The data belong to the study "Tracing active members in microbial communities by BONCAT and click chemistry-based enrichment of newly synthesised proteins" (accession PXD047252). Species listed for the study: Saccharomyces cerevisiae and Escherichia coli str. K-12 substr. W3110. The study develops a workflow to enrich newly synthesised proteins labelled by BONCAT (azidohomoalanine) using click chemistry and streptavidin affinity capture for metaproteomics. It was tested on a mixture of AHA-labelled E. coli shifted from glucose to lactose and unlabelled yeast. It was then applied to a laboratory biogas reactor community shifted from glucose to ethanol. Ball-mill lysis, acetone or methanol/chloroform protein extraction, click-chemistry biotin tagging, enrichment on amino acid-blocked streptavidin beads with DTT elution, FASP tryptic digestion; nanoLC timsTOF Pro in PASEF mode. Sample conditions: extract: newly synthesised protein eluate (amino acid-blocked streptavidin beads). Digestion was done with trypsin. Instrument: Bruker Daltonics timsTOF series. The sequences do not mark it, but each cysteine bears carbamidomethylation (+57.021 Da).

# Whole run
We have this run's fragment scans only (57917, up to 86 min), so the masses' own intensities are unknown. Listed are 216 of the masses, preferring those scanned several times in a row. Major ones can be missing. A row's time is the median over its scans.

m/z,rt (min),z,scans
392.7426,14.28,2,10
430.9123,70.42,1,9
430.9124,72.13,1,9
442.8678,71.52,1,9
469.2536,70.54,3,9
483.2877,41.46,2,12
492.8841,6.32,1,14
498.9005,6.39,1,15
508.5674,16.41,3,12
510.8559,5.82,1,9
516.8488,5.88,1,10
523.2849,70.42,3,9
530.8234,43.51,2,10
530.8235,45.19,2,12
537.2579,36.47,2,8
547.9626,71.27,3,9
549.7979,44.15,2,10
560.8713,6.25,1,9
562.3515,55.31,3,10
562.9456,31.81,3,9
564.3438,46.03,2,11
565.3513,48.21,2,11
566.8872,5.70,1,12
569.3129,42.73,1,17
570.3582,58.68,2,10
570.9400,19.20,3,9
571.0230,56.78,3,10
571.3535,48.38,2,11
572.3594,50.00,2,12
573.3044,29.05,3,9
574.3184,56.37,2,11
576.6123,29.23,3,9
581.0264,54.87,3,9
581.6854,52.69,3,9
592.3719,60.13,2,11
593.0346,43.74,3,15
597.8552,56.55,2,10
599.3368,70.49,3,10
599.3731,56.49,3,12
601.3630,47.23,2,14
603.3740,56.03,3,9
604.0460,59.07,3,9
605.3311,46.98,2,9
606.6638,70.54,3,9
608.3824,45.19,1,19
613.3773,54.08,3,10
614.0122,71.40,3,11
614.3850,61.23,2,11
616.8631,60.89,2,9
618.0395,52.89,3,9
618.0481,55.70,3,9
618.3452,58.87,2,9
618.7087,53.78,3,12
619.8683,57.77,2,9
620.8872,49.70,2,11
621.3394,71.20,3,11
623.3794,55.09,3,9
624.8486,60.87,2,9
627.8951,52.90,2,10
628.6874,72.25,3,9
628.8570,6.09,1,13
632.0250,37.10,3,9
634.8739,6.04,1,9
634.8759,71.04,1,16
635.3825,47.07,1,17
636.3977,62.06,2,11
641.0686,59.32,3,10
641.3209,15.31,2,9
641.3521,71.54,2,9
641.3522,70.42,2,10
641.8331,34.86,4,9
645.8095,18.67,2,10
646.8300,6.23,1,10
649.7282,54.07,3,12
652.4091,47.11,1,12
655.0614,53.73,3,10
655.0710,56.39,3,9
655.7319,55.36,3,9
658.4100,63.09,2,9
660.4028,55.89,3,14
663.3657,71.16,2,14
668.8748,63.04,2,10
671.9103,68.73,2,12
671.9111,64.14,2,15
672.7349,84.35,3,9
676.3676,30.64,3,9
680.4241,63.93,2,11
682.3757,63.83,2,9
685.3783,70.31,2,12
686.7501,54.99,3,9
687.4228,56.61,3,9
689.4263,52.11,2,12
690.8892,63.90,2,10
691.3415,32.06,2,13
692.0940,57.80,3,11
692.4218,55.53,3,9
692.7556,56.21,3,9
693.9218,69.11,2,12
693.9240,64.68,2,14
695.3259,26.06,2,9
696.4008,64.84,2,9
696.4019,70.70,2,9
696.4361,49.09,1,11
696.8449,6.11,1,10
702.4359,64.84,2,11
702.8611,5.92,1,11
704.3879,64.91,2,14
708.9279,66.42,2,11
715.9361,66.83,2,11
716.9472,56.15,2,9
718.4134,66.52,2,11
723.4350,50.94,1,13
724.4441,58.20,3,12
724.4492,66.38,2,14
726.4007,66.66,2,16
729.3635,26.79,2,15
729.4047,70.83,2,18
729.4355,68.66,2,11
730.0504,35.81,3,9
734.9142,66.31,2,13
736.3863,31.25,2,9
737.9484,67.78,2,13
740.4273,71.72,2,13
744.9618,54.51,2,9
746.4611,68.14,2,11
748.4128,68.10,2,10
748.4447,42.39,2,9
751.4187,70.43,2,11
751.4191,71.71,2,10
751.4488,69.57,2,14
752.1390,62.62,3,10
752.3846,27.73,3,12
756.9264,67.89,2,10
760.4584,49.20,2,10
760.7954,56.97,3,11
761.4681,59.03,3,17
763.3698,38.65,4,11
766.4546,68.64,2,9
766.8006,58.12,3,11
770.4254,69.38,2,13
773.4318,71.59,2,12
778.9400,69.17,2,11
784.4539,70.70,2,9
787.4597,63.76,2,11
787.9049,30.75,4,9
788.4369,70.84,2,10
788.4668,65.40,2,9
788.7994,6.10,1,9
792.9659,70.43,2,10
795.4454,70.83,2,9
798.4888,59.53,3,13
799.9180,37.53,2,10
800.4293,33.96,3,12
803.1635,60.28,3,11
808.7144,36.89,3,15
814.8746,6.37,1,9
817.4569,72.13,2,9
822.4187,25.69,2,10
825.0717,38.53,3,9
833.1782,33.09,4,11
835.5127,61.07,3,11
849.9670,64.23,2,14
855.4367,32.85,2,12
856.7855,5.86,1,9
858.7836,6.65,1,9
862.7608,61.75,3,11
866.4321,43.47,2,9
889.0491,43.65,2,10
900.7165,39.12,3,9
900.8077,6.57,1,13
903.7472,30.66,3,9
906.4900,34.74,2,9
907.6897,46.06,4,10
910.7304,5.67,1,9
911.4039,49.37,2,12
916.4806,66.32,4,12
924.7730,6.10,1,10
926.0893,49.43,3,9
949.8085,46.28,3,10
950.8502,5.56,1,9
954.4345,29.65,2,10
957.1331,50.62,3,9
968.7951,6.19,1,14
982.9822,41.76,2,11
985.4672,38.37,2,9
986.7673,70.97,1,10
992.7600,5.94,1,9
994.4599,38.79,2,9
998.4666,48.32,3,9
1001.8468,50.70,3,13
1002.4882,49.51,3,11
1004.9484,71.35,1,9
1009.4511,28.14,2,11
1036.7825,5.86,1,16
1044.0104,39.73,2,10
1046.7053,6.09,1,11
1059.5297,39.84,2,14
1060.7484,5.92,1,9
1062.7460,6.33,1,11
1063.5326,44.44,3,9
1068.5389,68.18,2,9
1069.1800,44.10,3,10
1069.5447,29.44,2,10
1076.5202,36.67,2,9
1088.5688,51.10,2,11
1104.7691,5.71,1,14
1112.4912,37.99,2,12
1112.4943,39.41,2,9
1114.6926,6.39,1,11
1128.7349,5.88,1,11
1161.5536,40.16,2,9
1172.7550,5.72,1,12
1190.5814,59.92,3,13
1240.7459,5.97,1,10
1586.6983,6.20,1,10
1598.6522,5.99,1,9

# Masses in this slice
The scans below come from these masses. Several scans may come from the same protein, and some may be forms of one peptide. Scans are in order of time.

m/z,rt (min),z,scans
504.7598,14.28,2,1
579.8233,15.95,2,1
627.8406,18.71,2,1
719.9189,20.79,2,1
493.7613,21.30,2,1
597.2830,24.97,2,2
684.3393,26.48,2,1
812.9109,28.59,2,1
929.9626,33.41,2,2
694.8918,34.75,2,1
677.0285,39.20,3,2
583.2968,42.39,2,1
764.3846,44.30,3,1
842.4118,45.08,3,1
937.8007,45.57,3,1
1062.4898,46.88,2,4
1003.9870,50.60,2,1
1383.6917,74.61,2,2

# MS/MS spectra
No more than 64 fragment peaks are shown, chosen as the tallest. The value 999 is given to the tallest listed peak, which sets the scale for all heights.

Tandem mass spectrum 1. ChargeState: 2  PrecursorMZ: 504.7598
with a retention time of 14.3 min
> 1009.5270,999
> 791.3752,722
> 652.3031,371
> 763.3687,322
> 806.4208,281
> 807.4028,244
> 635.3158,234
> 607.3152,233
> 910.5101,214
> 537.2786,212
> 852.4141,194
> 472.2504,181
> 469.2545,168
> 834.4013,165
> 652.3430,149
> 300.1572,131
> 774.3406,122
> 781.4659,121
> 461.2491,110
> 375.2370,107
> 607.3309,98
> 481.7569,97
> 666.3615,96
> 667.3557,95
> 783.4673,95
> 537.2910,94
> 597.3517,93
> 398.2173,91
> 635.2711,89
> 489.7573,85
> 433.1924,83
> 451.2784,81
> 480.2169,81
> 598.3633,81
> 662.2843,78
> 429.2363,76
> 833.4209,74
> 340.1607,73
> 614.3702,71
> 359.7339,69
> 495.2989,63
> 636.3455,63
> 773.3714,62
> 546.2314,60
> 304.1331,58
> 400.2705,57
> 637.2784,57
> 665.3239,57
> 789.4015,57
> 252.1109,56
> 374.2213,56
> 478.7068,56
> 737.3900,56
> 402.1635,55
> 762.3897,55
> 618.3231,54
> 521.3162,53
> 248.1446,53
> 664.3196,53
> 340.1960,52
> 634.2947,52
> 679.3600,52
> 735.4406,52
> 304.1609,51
Labelled peaks:
537.2786: y4
652.3031: y5 +D
461.2491: y7(2+) +IR
472.2504: b4
635.3158: b5 +Y
763.3687: b6 +Q
834.4013: b7 +A
634.2947: y5-H2O
635.2711: y5-NH3
791.3752: y6-NH3
340.1960: b3-NH3
607.3152: a5
806.4208: a7
Candidate: SIRDYQAR
Posterior probability: 0.90
Not ruled out: none found
Protein: Maltodextrin phosphorylase (malP, P00490)

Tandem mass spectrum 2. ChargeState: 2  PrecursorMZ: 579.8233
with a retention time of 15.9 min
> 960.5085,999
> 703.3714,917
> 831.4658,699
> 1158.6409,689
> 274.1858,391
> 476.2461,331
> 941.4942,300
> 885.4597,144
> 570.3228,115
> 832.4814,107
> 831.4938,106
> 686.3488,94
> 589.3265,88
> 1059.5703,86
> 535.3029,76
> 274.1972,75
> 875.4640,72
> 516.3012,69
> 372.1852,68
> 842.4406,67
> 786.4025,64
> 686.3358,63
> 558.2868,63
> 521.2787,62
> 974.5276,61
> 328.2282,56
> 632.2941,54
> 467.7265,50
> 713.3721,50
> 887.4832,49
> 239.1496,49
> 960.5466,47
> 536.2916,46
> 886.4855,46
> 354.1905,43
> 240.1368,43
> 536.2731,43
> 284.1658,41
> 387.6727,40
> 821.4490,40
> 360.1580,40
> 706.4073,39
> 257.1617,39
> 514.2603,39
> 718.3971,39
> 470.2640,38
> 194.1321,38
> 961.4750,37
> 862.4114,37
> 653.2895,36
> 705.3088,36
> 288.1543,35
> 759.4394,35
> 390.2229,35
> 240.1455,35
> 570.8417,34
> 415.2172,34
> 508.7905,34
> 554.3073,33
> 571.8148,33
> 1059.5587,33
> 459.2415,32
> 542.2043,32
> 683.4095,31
Labelled peaks:
274.1858: y2 +VR
476.2461: y4 +SD
589.3265: y5 +I
703.3714: y6 +N
831.4658: y7 +K
960.5085: y8 +E
1059.5703: y9 +V
570.3228: b5
683.4095: b6 +I
885.4597: b8 +SD
257.1617: y2-NH3
372.1852: y3-NH3
686.3488: y6-NH3
521.2787: y9-H2O(2+)
1158.6409: prec
415.2172: internal-ISDV
Candidate: VVEKNISDVR
Posterior probability: 0.99
Not ruled out: none found
Protein: NADP-dependent malic enzyme (maeB, P76558)

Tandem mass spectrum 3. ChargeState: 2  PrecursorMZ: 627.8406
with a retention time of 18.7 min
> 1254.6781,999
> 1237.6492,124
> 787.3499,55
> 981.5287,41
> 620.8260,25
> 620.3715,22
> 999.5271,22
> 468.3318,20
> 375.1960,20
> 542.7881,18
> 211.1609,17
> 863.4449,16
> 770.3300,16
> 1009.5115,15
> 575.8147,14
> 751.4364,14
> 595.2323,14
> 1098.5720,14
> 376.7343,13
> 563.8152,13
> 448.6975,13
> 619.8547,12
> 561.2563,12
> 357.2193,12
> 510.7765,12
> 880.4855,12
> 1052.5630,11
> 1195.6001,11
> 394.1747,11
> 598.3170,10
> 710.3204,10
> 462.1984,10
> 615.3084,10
Labelled peaks:
375.1960: y3 +EAR
561.2563: y5 +GE
787.3499: y7 +PE
394.1747: y7(2+)
999.5271: y9 +VL
1098.5720: y10 +V
468.3318: b4
751.4364: b7 +PEG
880.4855: b8 +E
1009.5115: b9 +E
770.3300: y7-NH3
863.4449: b8-NH3
981.5287: a9
1254.6781: prec
Candidate: RVVLPEGEEAR
Posterior probability: 0.90
Not ruled out: none found
Protein: NADP-dependent malic enzyme (maeB, P76558)

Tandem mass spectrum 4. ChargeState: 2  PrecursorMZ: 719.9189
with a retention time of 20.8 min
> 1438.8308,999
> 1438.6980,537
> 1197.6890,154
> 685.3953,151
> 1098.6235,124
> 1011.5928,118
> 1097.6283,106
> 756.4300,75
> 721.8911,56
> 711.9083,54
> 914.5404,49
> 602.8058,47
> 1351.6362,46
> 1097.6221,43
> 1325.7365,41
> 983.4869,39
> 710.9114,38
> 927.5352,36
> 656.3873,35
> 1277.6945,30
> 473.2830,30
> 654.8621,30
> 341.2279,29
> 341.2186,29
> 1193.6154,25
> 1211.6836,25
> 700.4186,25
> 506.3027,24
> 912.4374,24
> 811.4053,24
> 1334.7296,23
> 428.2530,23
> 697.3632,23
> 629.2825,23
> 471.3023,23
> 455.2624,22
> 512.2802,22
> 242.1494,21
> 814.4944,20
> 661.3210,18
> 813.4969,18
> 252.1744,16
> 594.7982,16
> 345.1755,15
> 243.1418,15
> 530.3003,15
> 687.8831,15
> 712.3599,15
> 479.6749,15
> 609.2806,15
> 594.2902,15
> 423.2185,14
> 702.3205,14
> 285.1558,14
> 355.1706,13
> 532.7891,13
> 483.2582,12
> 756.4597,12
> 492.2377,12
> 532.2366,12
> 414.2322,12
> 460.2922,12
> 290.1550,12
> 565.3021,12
Labelled peaks:
685.3953: y6
813.4969: y7 +K
914.5404: y8 +T
1011.5928: y9 +P
506.3027: y9(2+)
1098.6235: y10 +S
1197.6890: y11 +V
1325.7365: y12 +Q
242.1494: b2 +IQ
341.2186: b3 +V
428.2530: b4 +S
654.8621: y12-NH3(2+)
710.9114: prec-H2O(2+)
1438.8308: prec
414.2322: internal-SPTK
Candidate: IQVSPTKPLATQR
Posterior probability: 0.99
Not ruled out: none found
Protein: NADP-dependent malic enzyme (maeB, P76558)

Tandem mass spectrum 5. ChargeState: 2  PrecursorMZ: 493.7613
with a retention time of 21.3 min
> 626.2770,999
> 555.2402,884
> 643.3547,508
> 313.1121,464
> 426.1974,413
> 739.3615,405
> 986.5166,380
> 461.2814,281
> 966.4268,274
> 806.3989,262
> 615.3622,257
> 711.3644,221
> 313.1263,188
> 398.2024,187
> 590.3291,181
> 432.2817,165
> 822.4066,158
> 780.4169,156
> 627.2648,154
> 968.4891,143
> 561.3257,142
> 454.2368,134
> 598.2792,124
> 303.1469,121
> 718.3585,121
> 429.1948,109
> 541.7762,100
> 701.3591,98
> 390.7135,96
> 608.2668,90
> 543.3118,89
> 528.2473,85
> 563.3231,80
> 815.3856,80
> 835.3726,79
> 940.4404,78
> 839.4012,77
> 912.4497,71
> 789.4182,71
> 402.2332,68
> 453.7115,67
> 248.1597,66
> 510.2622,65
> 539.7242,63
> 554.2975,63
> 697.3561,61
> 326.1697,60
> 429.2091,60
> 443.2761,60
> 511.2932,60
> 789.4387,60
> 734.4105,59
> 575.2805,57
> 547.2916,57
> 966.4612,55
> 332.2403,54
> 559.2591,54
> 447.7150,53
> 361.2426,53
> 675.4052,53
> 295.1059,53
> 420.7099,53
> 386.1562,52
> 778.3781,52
Labelled peaks:
248.1597: y2 +TK
361.2426: y3 +I
432.2817: y4 +A
326.1697: b3 +PEV
555.2402: b5 +ND
626.2770: b6 +A
739.3615: b7 +I
608.2668: b6-H2O
822.4066: b8-H2O
598.2792: a6
711.3644: a7
986.5166: prec
Candidate: PEVNDAITK
Posterior probability: 0.90
Not ruled out: none found
Protein: Protein YdgH (ydgH, P76177)

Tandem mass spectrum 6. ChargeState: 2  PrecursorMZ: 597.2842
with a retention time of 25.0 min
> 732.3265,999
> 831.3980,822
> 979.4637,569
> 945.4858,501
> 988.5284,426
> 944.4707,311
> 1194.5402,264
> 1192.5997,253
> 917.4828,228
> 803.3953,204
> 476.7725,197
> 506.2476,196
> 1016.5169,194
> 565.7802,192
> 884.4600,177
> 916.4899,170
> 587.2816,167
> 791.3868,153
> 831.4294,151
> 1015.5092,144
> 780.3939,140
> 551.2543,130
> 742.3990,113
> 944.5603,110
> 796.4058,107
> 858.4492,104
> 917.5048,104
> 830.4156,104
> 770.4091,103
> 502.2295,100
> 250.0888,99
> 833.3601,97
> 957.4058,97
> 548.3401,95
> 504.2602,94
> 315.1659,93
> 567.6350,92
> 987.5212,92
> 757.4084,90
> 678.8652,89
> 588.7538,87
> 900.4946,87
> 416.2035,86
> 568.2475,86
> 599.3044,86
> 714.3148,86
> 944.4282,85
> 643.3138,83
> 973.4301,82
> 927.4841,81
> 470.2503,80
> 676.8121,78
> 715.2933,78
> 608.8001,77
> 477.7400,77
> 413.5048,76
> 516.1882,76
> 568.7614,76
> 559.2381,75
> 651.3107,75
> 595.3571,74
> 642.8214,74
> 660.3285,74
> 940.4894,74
Labelled peaks:
250.0888: y2 +AC
831.3980: b10
944.4707: b11 +I
1015.5092: b12 +A
916.4899: a11
Candidate: M[+15.9949]VVSGAGAAAIAC
Posterior probability: 0.25
Not ruled out: anything else - 0.75
Protein: NADP-dependent malic enzyme (maeB, P76558), if the peptide is right

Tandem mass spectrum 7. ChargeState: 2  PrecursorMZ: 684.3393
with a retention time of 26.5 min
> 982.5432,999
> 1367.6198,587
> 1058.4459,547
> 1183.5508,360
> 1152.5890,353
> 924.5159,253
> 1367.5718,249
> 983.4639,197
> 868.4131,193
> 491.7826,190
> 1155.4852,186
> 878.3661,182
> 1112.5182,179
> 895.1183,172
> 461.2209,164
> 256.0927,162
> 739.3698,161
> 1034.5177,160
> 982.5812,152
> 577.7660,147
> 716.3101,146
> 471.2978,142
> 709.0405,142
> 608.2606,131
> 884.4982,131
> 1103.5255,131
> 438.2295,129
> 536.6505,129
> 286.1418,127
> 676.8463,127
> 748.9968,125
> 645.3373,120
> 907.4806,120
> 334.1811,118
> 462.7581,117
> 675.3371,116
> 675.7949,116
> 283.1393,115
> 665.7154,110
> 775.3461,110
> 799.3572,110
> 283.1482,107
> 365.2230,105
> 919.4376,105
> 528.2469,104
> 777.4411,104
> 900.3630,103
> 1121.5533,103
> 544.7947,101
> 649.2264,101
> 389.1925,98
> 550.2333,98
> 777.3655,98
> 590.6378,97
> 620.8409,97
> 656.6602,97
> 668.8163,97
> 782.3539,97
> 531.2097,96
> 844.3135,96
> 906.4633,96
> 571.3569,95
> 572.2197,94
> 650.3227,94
Labelled peaks:
799.3572: y7
983.4639: y9 +LA
1112.5182: y10 +E
1183.5508: y11 +A
906.4633: b9
1034.5177: b10 +Q
1121.5533: b11 +S
675.3371: prec-H2O(2+)
Candidate: AIAELAHAEQSEV
Posterior probability: 0.90
Not ruled out: none found
Protein: NADP-dependent malic enzyme (maeB, P76558)

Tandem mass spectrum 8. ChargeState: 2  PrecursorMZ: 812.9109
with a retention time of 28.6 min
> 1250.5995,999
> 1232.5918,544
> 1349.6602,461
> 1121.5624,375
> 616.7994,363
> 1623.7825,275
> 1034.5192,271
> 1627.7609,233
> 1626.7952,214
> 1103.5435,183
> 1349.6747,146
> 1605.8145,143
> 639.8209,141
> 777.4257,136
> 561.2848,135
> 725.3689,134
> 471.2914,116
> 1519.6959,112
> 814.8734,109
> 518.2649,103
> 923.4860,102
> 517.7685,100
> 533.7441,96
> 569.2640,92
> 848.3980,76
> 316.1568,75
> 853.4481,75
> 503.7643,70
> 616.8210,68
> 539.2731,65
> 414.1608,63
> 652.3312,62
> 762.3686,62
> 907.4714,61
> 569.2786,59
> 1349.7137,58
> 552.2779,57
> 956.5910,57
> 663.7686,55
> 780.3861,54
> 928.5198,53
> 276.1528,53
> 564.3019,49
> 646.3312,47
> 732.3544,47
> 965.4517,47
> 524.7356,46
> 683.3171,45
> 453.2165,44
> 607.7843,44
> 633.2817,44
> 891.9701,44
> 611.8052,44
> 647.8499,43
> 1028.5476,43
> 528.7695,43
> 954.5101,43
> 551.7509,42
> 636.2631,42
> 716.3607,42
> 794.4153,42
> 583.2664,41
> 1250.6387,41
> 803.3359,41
Labelled peaks:
276.1528: y3 +VAS
848.3980: y8
777.4257: b8
1034.5192: b10 +EQ
517.7685: b10(2+)
1121.5624: b11 +S
561.2848: b11(2+)
1250.5995: b12 +E
1349.6747: b13 +V
611.8052: y12-H2O(2+)
1103.5435: b11-H2O
552.2779: b11-H2O(2+)
1232.5918: b12-H2O
616.7994: b12-H2O(2+)
716.3607: b14-NH3(2+)
Candidate: AIAELAHAEQSEVVAS
Posterior probability: 0.55
Not ruled out: anything else - 0.45
Protein: NADP-dependent malic enzyme (maeB, P76558), if the peptide is right

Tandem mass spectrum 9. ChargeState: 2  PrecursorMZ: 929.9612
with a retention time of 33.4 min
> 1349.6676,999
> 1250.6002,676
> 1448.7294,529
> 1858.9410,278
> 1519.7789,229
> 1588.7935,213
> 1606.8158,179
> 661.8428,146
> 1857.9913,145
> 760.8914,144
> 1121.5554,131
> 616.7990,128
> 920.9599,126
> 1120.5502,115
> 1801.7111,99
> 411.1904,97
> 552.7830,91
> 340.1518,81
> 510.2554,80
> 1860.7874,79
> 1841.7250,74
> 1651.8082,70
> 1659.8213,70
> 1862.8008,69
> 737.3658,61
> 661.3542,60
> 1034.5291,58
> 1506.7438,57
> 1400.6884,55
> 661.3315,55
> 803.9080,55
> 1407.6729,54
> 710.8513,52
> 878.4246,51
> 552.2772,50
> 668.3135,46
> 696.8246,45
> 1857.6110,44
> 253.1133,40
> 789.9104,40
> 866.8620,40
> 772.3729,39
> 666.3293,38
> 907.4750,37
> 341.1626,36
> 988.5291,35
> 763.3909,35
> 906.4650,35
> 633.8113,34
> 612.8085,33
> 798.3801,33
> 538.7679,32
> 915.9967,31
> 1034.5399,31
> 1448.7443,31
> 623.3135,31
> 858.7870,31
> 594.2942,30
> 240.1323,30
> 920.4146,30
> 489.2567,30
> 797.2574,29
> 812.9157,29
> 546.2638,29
Relative to scan 7, this peptide measures about 491.24 Da heavier. The peaks in common include that scan's b9, b10 and b11.
Labelled peaks:
253.1133: y2 +AY
340.1518: y3 +S
411.1904: y4 +A
510.2554: y5 +V
906.4650: b9
1034.5291: b10 +Q
1121.5554: b11 +S
1250.6002: b12 +E
1349.6676: b13 +V
1448.7443: b14 +V
1519.7789: b15 +A
1606.8158: b16 +S
803.9080: b16(2+)
552.2772: b11-H2O(2+)
616.7990: b12-H2O(2+)
666.3293: b13-H2O(2+)
1588.7935: b16-H2O
1659.8213: b17-H2O
920.9599: prec-H2O(2+)
907.4750: b9 iso1
Candidate: AIAELAHAEQSEVVASAY
Posterior probability: 0.90
Not ruled out: none found
Protein: NADP-dependent malic enzyme (maeB, P76558)

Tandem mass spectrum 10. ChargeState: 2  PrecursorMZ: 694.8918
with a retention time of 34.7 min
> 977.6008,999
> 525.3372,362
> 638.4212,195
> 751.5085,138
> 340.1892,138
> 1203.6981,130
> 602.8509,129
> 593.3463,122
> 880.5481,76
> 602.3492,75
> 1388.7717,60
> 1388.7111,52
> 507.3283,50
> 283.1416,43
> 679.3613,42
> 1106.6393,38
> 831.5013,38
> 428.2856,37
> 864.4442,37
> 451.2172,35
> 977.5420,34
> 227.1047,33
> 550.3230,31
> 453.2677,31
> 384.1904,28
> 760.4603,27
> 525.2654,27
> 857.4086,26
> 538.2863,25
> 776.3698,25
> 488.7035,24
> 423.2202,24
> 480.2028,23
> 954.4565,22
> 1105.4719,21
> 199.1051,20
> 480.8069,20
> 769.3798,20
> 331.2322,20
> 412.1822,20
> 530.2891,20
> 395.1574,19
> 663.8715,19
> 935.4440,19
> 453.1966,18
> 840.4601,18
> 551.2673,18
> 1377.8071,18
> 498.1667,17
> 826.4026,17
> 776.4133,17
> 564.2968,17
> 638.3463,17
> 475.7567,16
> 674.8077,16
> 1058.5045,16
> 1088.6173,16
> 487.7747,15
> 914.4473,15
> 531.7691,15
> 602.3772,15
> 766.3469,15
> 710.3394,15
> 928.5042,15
Labelled peaks:
331.2322: y3 +LAK
428.2856: y4 +P
525.3372: y5 +P
638.4212: y6 +L
751.5085: y7 +I
880.5481: y8 +E
977.6008: y9 +P
1106.6393: y10 +E
1203.6981: y11 +P
602.3492: y11(2+)
283.1416: b3 +ANP
412.1822: b4 +E
864.4442: b8
593.3463: y11-H2O(2+)
395.1574: b4-NH3
1388.7717: prec
453.1966: internal-PEPE
453.2677: internal-PEIL
550.3230: internal-PEILP
679.3613: internal-PEPEIL
Candidate: ANPEPEILPPLAK
Posterior probability: 0.99
Not ruled out: none found
Protein: NADP-dependent malic enzyme (maeB, P76558)

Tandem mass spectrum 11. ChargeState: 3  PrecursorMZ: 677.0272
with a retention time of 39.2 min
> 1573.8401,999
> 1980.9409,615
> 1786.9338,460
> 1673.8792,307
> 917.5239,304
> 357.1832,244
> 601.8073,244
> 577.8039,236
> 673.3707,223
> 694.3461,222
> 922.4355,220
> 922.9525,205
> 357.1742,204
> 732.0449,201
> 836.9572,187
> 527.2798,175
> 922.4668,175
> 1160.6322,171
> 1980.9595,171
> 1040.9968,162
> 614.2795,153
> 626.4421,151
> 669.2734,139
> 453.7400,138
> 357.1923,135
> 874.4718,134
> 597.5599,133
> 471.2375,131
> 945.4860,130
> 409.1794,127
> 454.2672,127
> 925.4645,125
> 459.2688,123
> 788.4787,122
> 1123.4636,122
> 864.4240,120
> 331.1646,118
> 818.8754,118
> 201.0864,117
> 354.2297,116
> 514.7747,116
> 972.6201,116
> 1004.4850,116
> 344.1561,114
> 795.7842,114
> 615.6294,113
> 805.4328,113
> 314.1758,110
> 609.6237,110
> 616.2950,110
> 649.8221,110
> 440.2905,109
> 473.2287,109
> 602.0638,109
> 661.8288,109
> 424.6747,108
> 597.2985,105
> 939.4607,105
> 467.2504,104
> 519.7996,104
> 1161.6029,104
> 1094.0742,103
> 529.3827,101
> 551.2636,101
Labelled peaks:
788.4787: y7
917.5239: y8 +E
459.2688: y8(2+)
1160.6322: y10 +NE
1573.8401: y15
836.9572: y16(2+) +V
357.1742: b4
514.7747: y9-H2O(2+)
Candidate: GALDVGATAINEEMKLAAVR
Posterior probability: 0.90
Not ruled out: none found
Protein: NADP-dependent malic enzyme (maeB, P76558)

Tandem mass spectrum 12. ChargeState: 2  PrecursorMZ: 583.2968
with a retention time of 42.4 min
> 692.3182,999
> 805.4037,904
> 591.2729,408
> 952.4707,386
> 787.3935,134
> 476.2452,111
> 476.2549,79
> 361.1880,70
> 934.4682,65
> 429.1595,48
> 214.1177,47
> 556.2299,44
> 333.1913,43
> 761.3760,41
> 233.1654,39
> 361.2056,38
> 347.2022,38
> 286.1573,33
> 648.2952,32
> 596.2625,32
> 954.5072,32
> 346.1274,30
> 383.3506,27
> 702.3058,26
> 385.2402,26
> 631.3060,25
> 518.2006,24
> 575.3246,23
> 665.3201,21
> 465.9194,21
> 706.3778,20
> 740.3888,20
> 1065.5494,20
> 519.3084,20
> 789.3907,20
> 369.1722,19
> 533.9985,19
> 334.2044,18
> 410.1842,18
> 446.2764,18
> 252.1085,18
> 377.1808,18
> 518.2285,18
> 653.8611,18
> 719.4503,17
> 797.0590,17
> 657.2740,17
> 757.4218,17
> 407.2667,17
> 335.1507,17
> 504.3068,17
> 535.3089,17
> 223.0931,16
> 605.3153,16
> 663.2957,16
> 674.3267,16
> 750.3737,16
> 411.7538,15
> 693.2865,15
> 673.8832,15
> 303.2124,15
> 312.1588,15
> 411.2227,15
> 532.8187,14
Labelled peaks: -
Candidate: no peptide assigned

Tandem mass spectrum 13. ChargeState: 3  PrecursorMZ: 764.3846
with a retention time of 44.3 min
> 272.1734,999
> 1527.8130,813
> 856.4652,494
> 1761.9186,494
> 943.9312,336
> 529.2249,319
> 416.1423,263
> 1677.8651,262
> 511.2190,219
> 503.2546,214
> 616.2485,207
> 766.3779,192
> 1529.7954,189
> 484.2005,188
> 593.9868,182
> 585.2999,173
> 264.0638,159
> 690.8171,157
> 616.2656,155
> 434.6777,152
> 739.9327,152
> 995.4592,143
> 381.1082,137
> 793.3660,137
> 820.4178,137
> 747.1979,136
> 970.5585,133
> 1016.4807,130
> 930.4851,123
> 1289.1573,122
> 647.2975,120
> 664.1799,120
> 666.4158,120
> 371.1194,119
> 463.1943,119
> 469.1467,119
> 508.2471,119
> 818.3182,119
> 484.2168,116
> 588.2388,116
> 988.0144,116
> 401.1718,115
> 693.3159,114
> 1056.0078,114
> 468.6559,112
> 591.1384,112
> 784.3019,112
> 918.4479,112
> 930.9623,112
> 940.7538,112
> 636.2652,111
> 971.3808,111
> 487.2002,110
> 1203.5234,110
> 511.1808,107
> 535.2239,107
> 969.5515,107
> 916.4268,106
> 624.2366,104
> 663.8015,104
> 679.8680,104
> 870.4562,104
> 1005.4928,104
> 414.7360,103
Labelled peaks:
272.1734: y2 +PR
856.4652: y7
969.5515: y8 +I
416.1423: b4
529.2249: b5 +L
616.2656: b6 +S
511.2190: b5-H2O
503.2546: internal-PEYI
585.2999: internal-PKPFD
Candidate: GDQDLSFGPEYIIPKPFDPR
Posterior probability: 0.80
Not ruled out: anything else - 0.20
Protein: NADP-dependent malic enzyme (maeB, P76558), if the peptide is right

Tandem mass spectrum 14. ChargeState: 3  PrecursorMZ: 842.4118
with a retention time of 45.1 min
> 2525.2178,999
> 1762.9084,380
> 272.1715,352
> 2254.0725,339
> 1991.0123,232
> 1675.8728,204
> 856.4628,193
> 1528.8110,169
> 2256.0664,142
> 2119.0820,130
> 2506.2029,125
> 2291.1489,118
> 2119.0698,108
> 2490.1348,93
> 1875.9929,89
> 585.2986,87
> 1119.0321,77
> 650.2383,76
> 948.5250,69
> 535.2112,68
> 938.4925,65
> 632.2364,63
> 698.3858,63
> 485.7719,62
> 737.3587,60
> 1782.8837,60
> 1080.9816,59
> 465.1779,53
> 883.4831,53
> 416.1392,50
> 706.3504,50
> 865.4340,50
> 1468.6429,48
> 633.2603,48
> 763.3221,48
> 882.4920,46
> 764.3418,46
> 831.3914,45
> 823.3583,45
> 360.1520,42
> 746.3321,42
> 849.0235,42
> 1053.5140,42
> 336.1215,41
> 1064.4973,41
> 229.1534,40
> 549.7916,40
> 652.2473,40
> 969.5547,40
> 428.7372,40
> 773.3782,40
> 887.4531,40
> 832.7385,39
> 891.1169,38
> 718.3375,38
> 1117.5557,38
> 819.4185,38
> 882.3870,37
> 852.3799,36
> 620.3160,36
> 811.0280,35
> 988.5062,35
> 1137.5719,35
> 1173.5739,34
Labelled peaks:
272.1715: y2 +PR
856.4628: y7
428.7372: y7(2+)
969.5547: y8 +I
1528.8110: y13
1675.8728: y14 +F
1762.9084: y15 +S
1875.9929: y16 +L
938.4925: y16(2+)
1991.0123: y17 +D
2119.0820: y18 +Q
1117.5557: y19(2+) +D
2291.1489: y20 +G
535.2112: b5
650.2383: b6 +D
763.3221: b7 +L
2254.0725: b20
1137.5719: y20-NH3(2+)
632.2364: b6-H2O
1119.0321: b20-NH3(2+)
2525.2178: prec
360.1520: internal-PFD
416.1392: internal-GDQD
585.2986: internal-PKPFD
Candidate: AYGDQDLSFGPEYIIPKPFDPR
Posterior probability: 0.99
Not ruled out: none found
Protein: NADP-dependent malic enzyme (maeB, P76558)

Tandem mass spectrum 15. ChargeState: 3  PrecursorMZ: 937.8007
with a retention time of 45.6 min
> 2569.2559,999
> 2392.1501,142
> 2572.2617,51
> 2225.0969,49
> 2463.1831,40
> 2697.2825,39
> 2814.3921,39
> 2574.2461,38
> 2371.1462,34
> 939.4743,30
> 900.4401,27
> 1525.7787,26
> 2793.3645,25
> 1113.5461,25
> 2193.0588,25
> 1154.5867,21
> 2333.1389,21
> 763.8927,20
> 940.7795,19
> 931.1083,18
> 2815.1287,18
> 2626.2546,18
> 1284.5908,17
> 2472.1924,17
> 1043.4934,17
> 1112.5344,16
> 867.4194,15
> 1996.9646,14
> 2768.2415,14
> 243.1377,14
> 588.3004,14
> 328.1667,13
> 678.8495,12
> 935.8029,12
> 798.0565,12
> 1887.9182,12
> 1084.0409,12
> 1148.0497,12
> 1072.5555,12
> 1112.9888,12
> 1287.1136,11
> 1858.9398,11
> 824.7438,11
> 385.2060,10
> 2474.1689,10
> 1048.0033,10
Labelled peaks:
1284.5908: y10
1525.7787: y12 +IK
1996.9646: y16
1084.0409: y18(2+) +GI
1112.5344: y19(2+) +G
2371.1462: y20 +F
2472.1924: y21 +T
824.7438: y21(3+)
2569.2559: y22 +P
243.1377: b2 +LE
588.3004: b5 +PTF
1148.0497: b20(2+)
1154.5867: b11-NH3
Candidate: LEPTFGGINLEDIKAPECFYIEQK
Posterior probability: 0.90
Not ruled out: none found
Protein: NADP-dependent malic enzyme (maeB, P76558)

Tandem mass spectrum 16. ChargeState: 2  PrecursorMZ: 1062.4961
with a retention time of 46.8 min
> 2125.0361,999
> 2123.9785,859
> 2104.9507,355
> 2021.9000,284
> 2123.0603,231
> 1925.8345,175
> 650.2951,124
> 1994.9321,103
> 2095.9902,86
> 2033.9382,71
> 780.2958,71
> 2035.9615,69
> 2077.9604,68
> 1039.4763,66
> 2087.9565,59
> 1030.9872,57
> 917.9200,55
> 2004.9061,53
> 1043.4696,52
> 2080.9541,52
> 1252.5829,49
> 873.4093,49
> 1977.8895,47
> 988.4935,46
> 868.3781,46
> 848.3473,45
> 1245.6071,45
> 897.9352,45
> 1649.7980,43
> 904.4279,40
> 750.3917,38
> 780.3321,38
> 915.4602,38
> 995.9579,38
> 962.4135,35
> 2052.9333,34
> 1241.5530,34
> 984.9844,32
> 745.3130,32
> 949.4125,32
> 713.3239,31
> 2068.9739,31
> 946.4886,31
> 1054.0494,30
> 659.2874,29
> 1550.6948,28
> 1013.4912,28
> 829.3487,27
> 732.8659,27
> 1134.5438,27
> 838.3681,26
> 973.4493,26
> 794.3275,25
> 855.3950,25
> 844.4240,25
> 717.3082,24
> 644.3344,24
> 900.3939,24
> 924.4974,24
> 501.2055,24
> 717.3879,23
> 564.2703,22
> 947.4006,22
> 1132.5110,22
Labelled peaks: -
Candidate: none found

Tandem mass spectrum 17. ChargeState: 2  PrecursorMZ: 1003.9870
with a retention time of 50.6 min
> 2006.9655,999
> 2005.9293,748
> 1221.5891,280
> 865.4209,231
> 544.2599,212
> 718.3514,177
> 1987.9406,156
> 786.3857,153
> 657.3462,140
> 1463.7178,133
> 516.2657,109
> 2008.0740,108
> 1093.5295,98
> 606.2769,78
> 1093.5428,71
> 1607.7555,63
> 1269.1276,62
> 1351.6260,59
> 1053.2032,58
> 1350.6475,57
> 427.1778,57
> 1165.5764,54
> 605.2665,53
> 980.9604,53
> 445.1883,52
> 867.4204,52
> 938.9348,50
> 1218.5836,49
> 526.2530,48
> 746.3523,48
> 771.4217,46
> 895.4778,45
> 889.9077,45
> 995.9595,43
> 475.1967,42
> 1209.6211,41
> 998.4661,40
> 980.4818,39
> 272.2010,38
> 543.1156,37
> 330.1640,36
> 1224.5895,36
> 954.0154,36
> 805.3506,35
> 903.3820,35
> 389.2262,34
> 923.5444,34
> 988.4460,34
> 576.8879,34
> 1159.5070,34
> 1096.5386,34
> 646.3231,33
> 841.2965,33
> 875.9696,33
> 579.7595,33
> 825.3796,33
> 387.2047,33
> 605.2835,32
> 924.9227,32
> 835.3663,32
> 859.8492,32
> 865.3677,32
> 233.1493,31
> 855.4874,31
Labelled peaks:
605.2665: y6
718.3514: y7 +L
865.4209: y8 +F
1093.5295: y10 +DI
1221.5891: y12 +GA
1350.6475: y13 +E
1463.7178: y14 +I
330.1640: b3 +TLD
445.1883: b4 +D
544.2599: b5 +V
657.3462: b6 +I
786.3857: b7 +E
427.1778: b4-H2O
526.2530: b5-H2O
516.2657: a5
2006.9655: prec
Candidate: TLDDVIEGADIFLGCSGPK
Posterior probability: 0.99
Not ruled out: none found
Protein: NADP-dependent malic enzyme (maeB, P76558)

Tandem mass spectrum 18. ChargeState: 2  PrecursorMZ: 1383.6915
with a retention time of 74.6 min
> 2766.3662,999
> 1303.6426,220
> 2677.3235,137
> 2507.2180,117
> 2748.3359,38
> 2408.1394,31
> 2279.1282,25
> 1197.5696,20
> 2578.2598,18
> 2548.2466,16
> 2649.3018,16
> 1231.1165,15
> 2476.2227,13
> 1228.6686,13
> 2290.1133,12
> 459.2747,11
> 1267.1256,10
Labelled peaks:
2548.2466: y23
2279.1282: b20
2408.1394: b21 +E
2507.2180: b22 +V
1303.6426: b23(2+) +V
2677.3235: b24 +A
2766.3662: prec
Candidate: FAGIDVFDIEVDELDPDKFIEVVAA
Posterior probability: 0.90
Not ruled out: none found
Protein: NADP-dependent malic enzyme (maeB, P76558)

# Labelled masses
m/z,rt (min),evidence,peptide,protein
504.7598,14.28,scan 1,SIRDYQAR,malP
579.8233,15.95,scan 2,VVEKNISDVR,maeB
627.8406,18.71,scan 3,RVVLPEGEEAR,maeB
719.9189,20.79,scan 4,IQVSPTKPLATQR,maeB
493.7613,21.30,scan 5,PEVNDAITK,ydgH
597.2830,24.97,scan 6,M[+15.9949]VVSGAGAAAIAC (only a guess),"maeB, if the peptide is right"
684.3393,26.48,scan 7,AIAELAHAEQSEV,maeB
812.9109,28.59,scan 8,AIAELAHAEQSEVVAS (uncertain),"maeB, if the peptide is right"
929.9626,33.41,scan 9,AIAELAHAEQSEVVASAY,maeB
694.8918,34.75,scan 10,ANPEPEILPPLAK,maeB
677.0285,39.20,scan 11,GALDVGATAINEEMKLAAVR,maeB
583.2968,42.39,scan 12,unknown,-
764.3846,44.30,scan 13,GDQDLSFGPEYIIPKPFDPR (uncertain),"maeB, if the peptide is right"
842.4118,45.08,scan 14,AYGDQDLSFGPEYIIPKPFDPR,maeB
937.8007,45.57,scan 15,LEPTFGGINLEDIKAPECFYIEQK,maeB
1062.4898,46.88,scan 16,unknown,-
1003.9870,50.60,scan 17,TLDDVIEGADIFLGCSGPK,maeB
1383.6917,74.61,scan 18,FAGIDVFDIEVDELDPDKFIEVVAA,maeB

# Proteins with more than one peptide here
- Scans 2, 3, 4, 7, 9, 10, 11, 14, 15, 17 and 18: 11 peptides of NADP-dependent malic enzyme (maeB, P76558). These scans cover residues 21-33, 101-149, 180-189, 249-267, 287-299, 330-387 and 444-454 of its 759 residues. Scans 6, 8 and 13 may belong here too.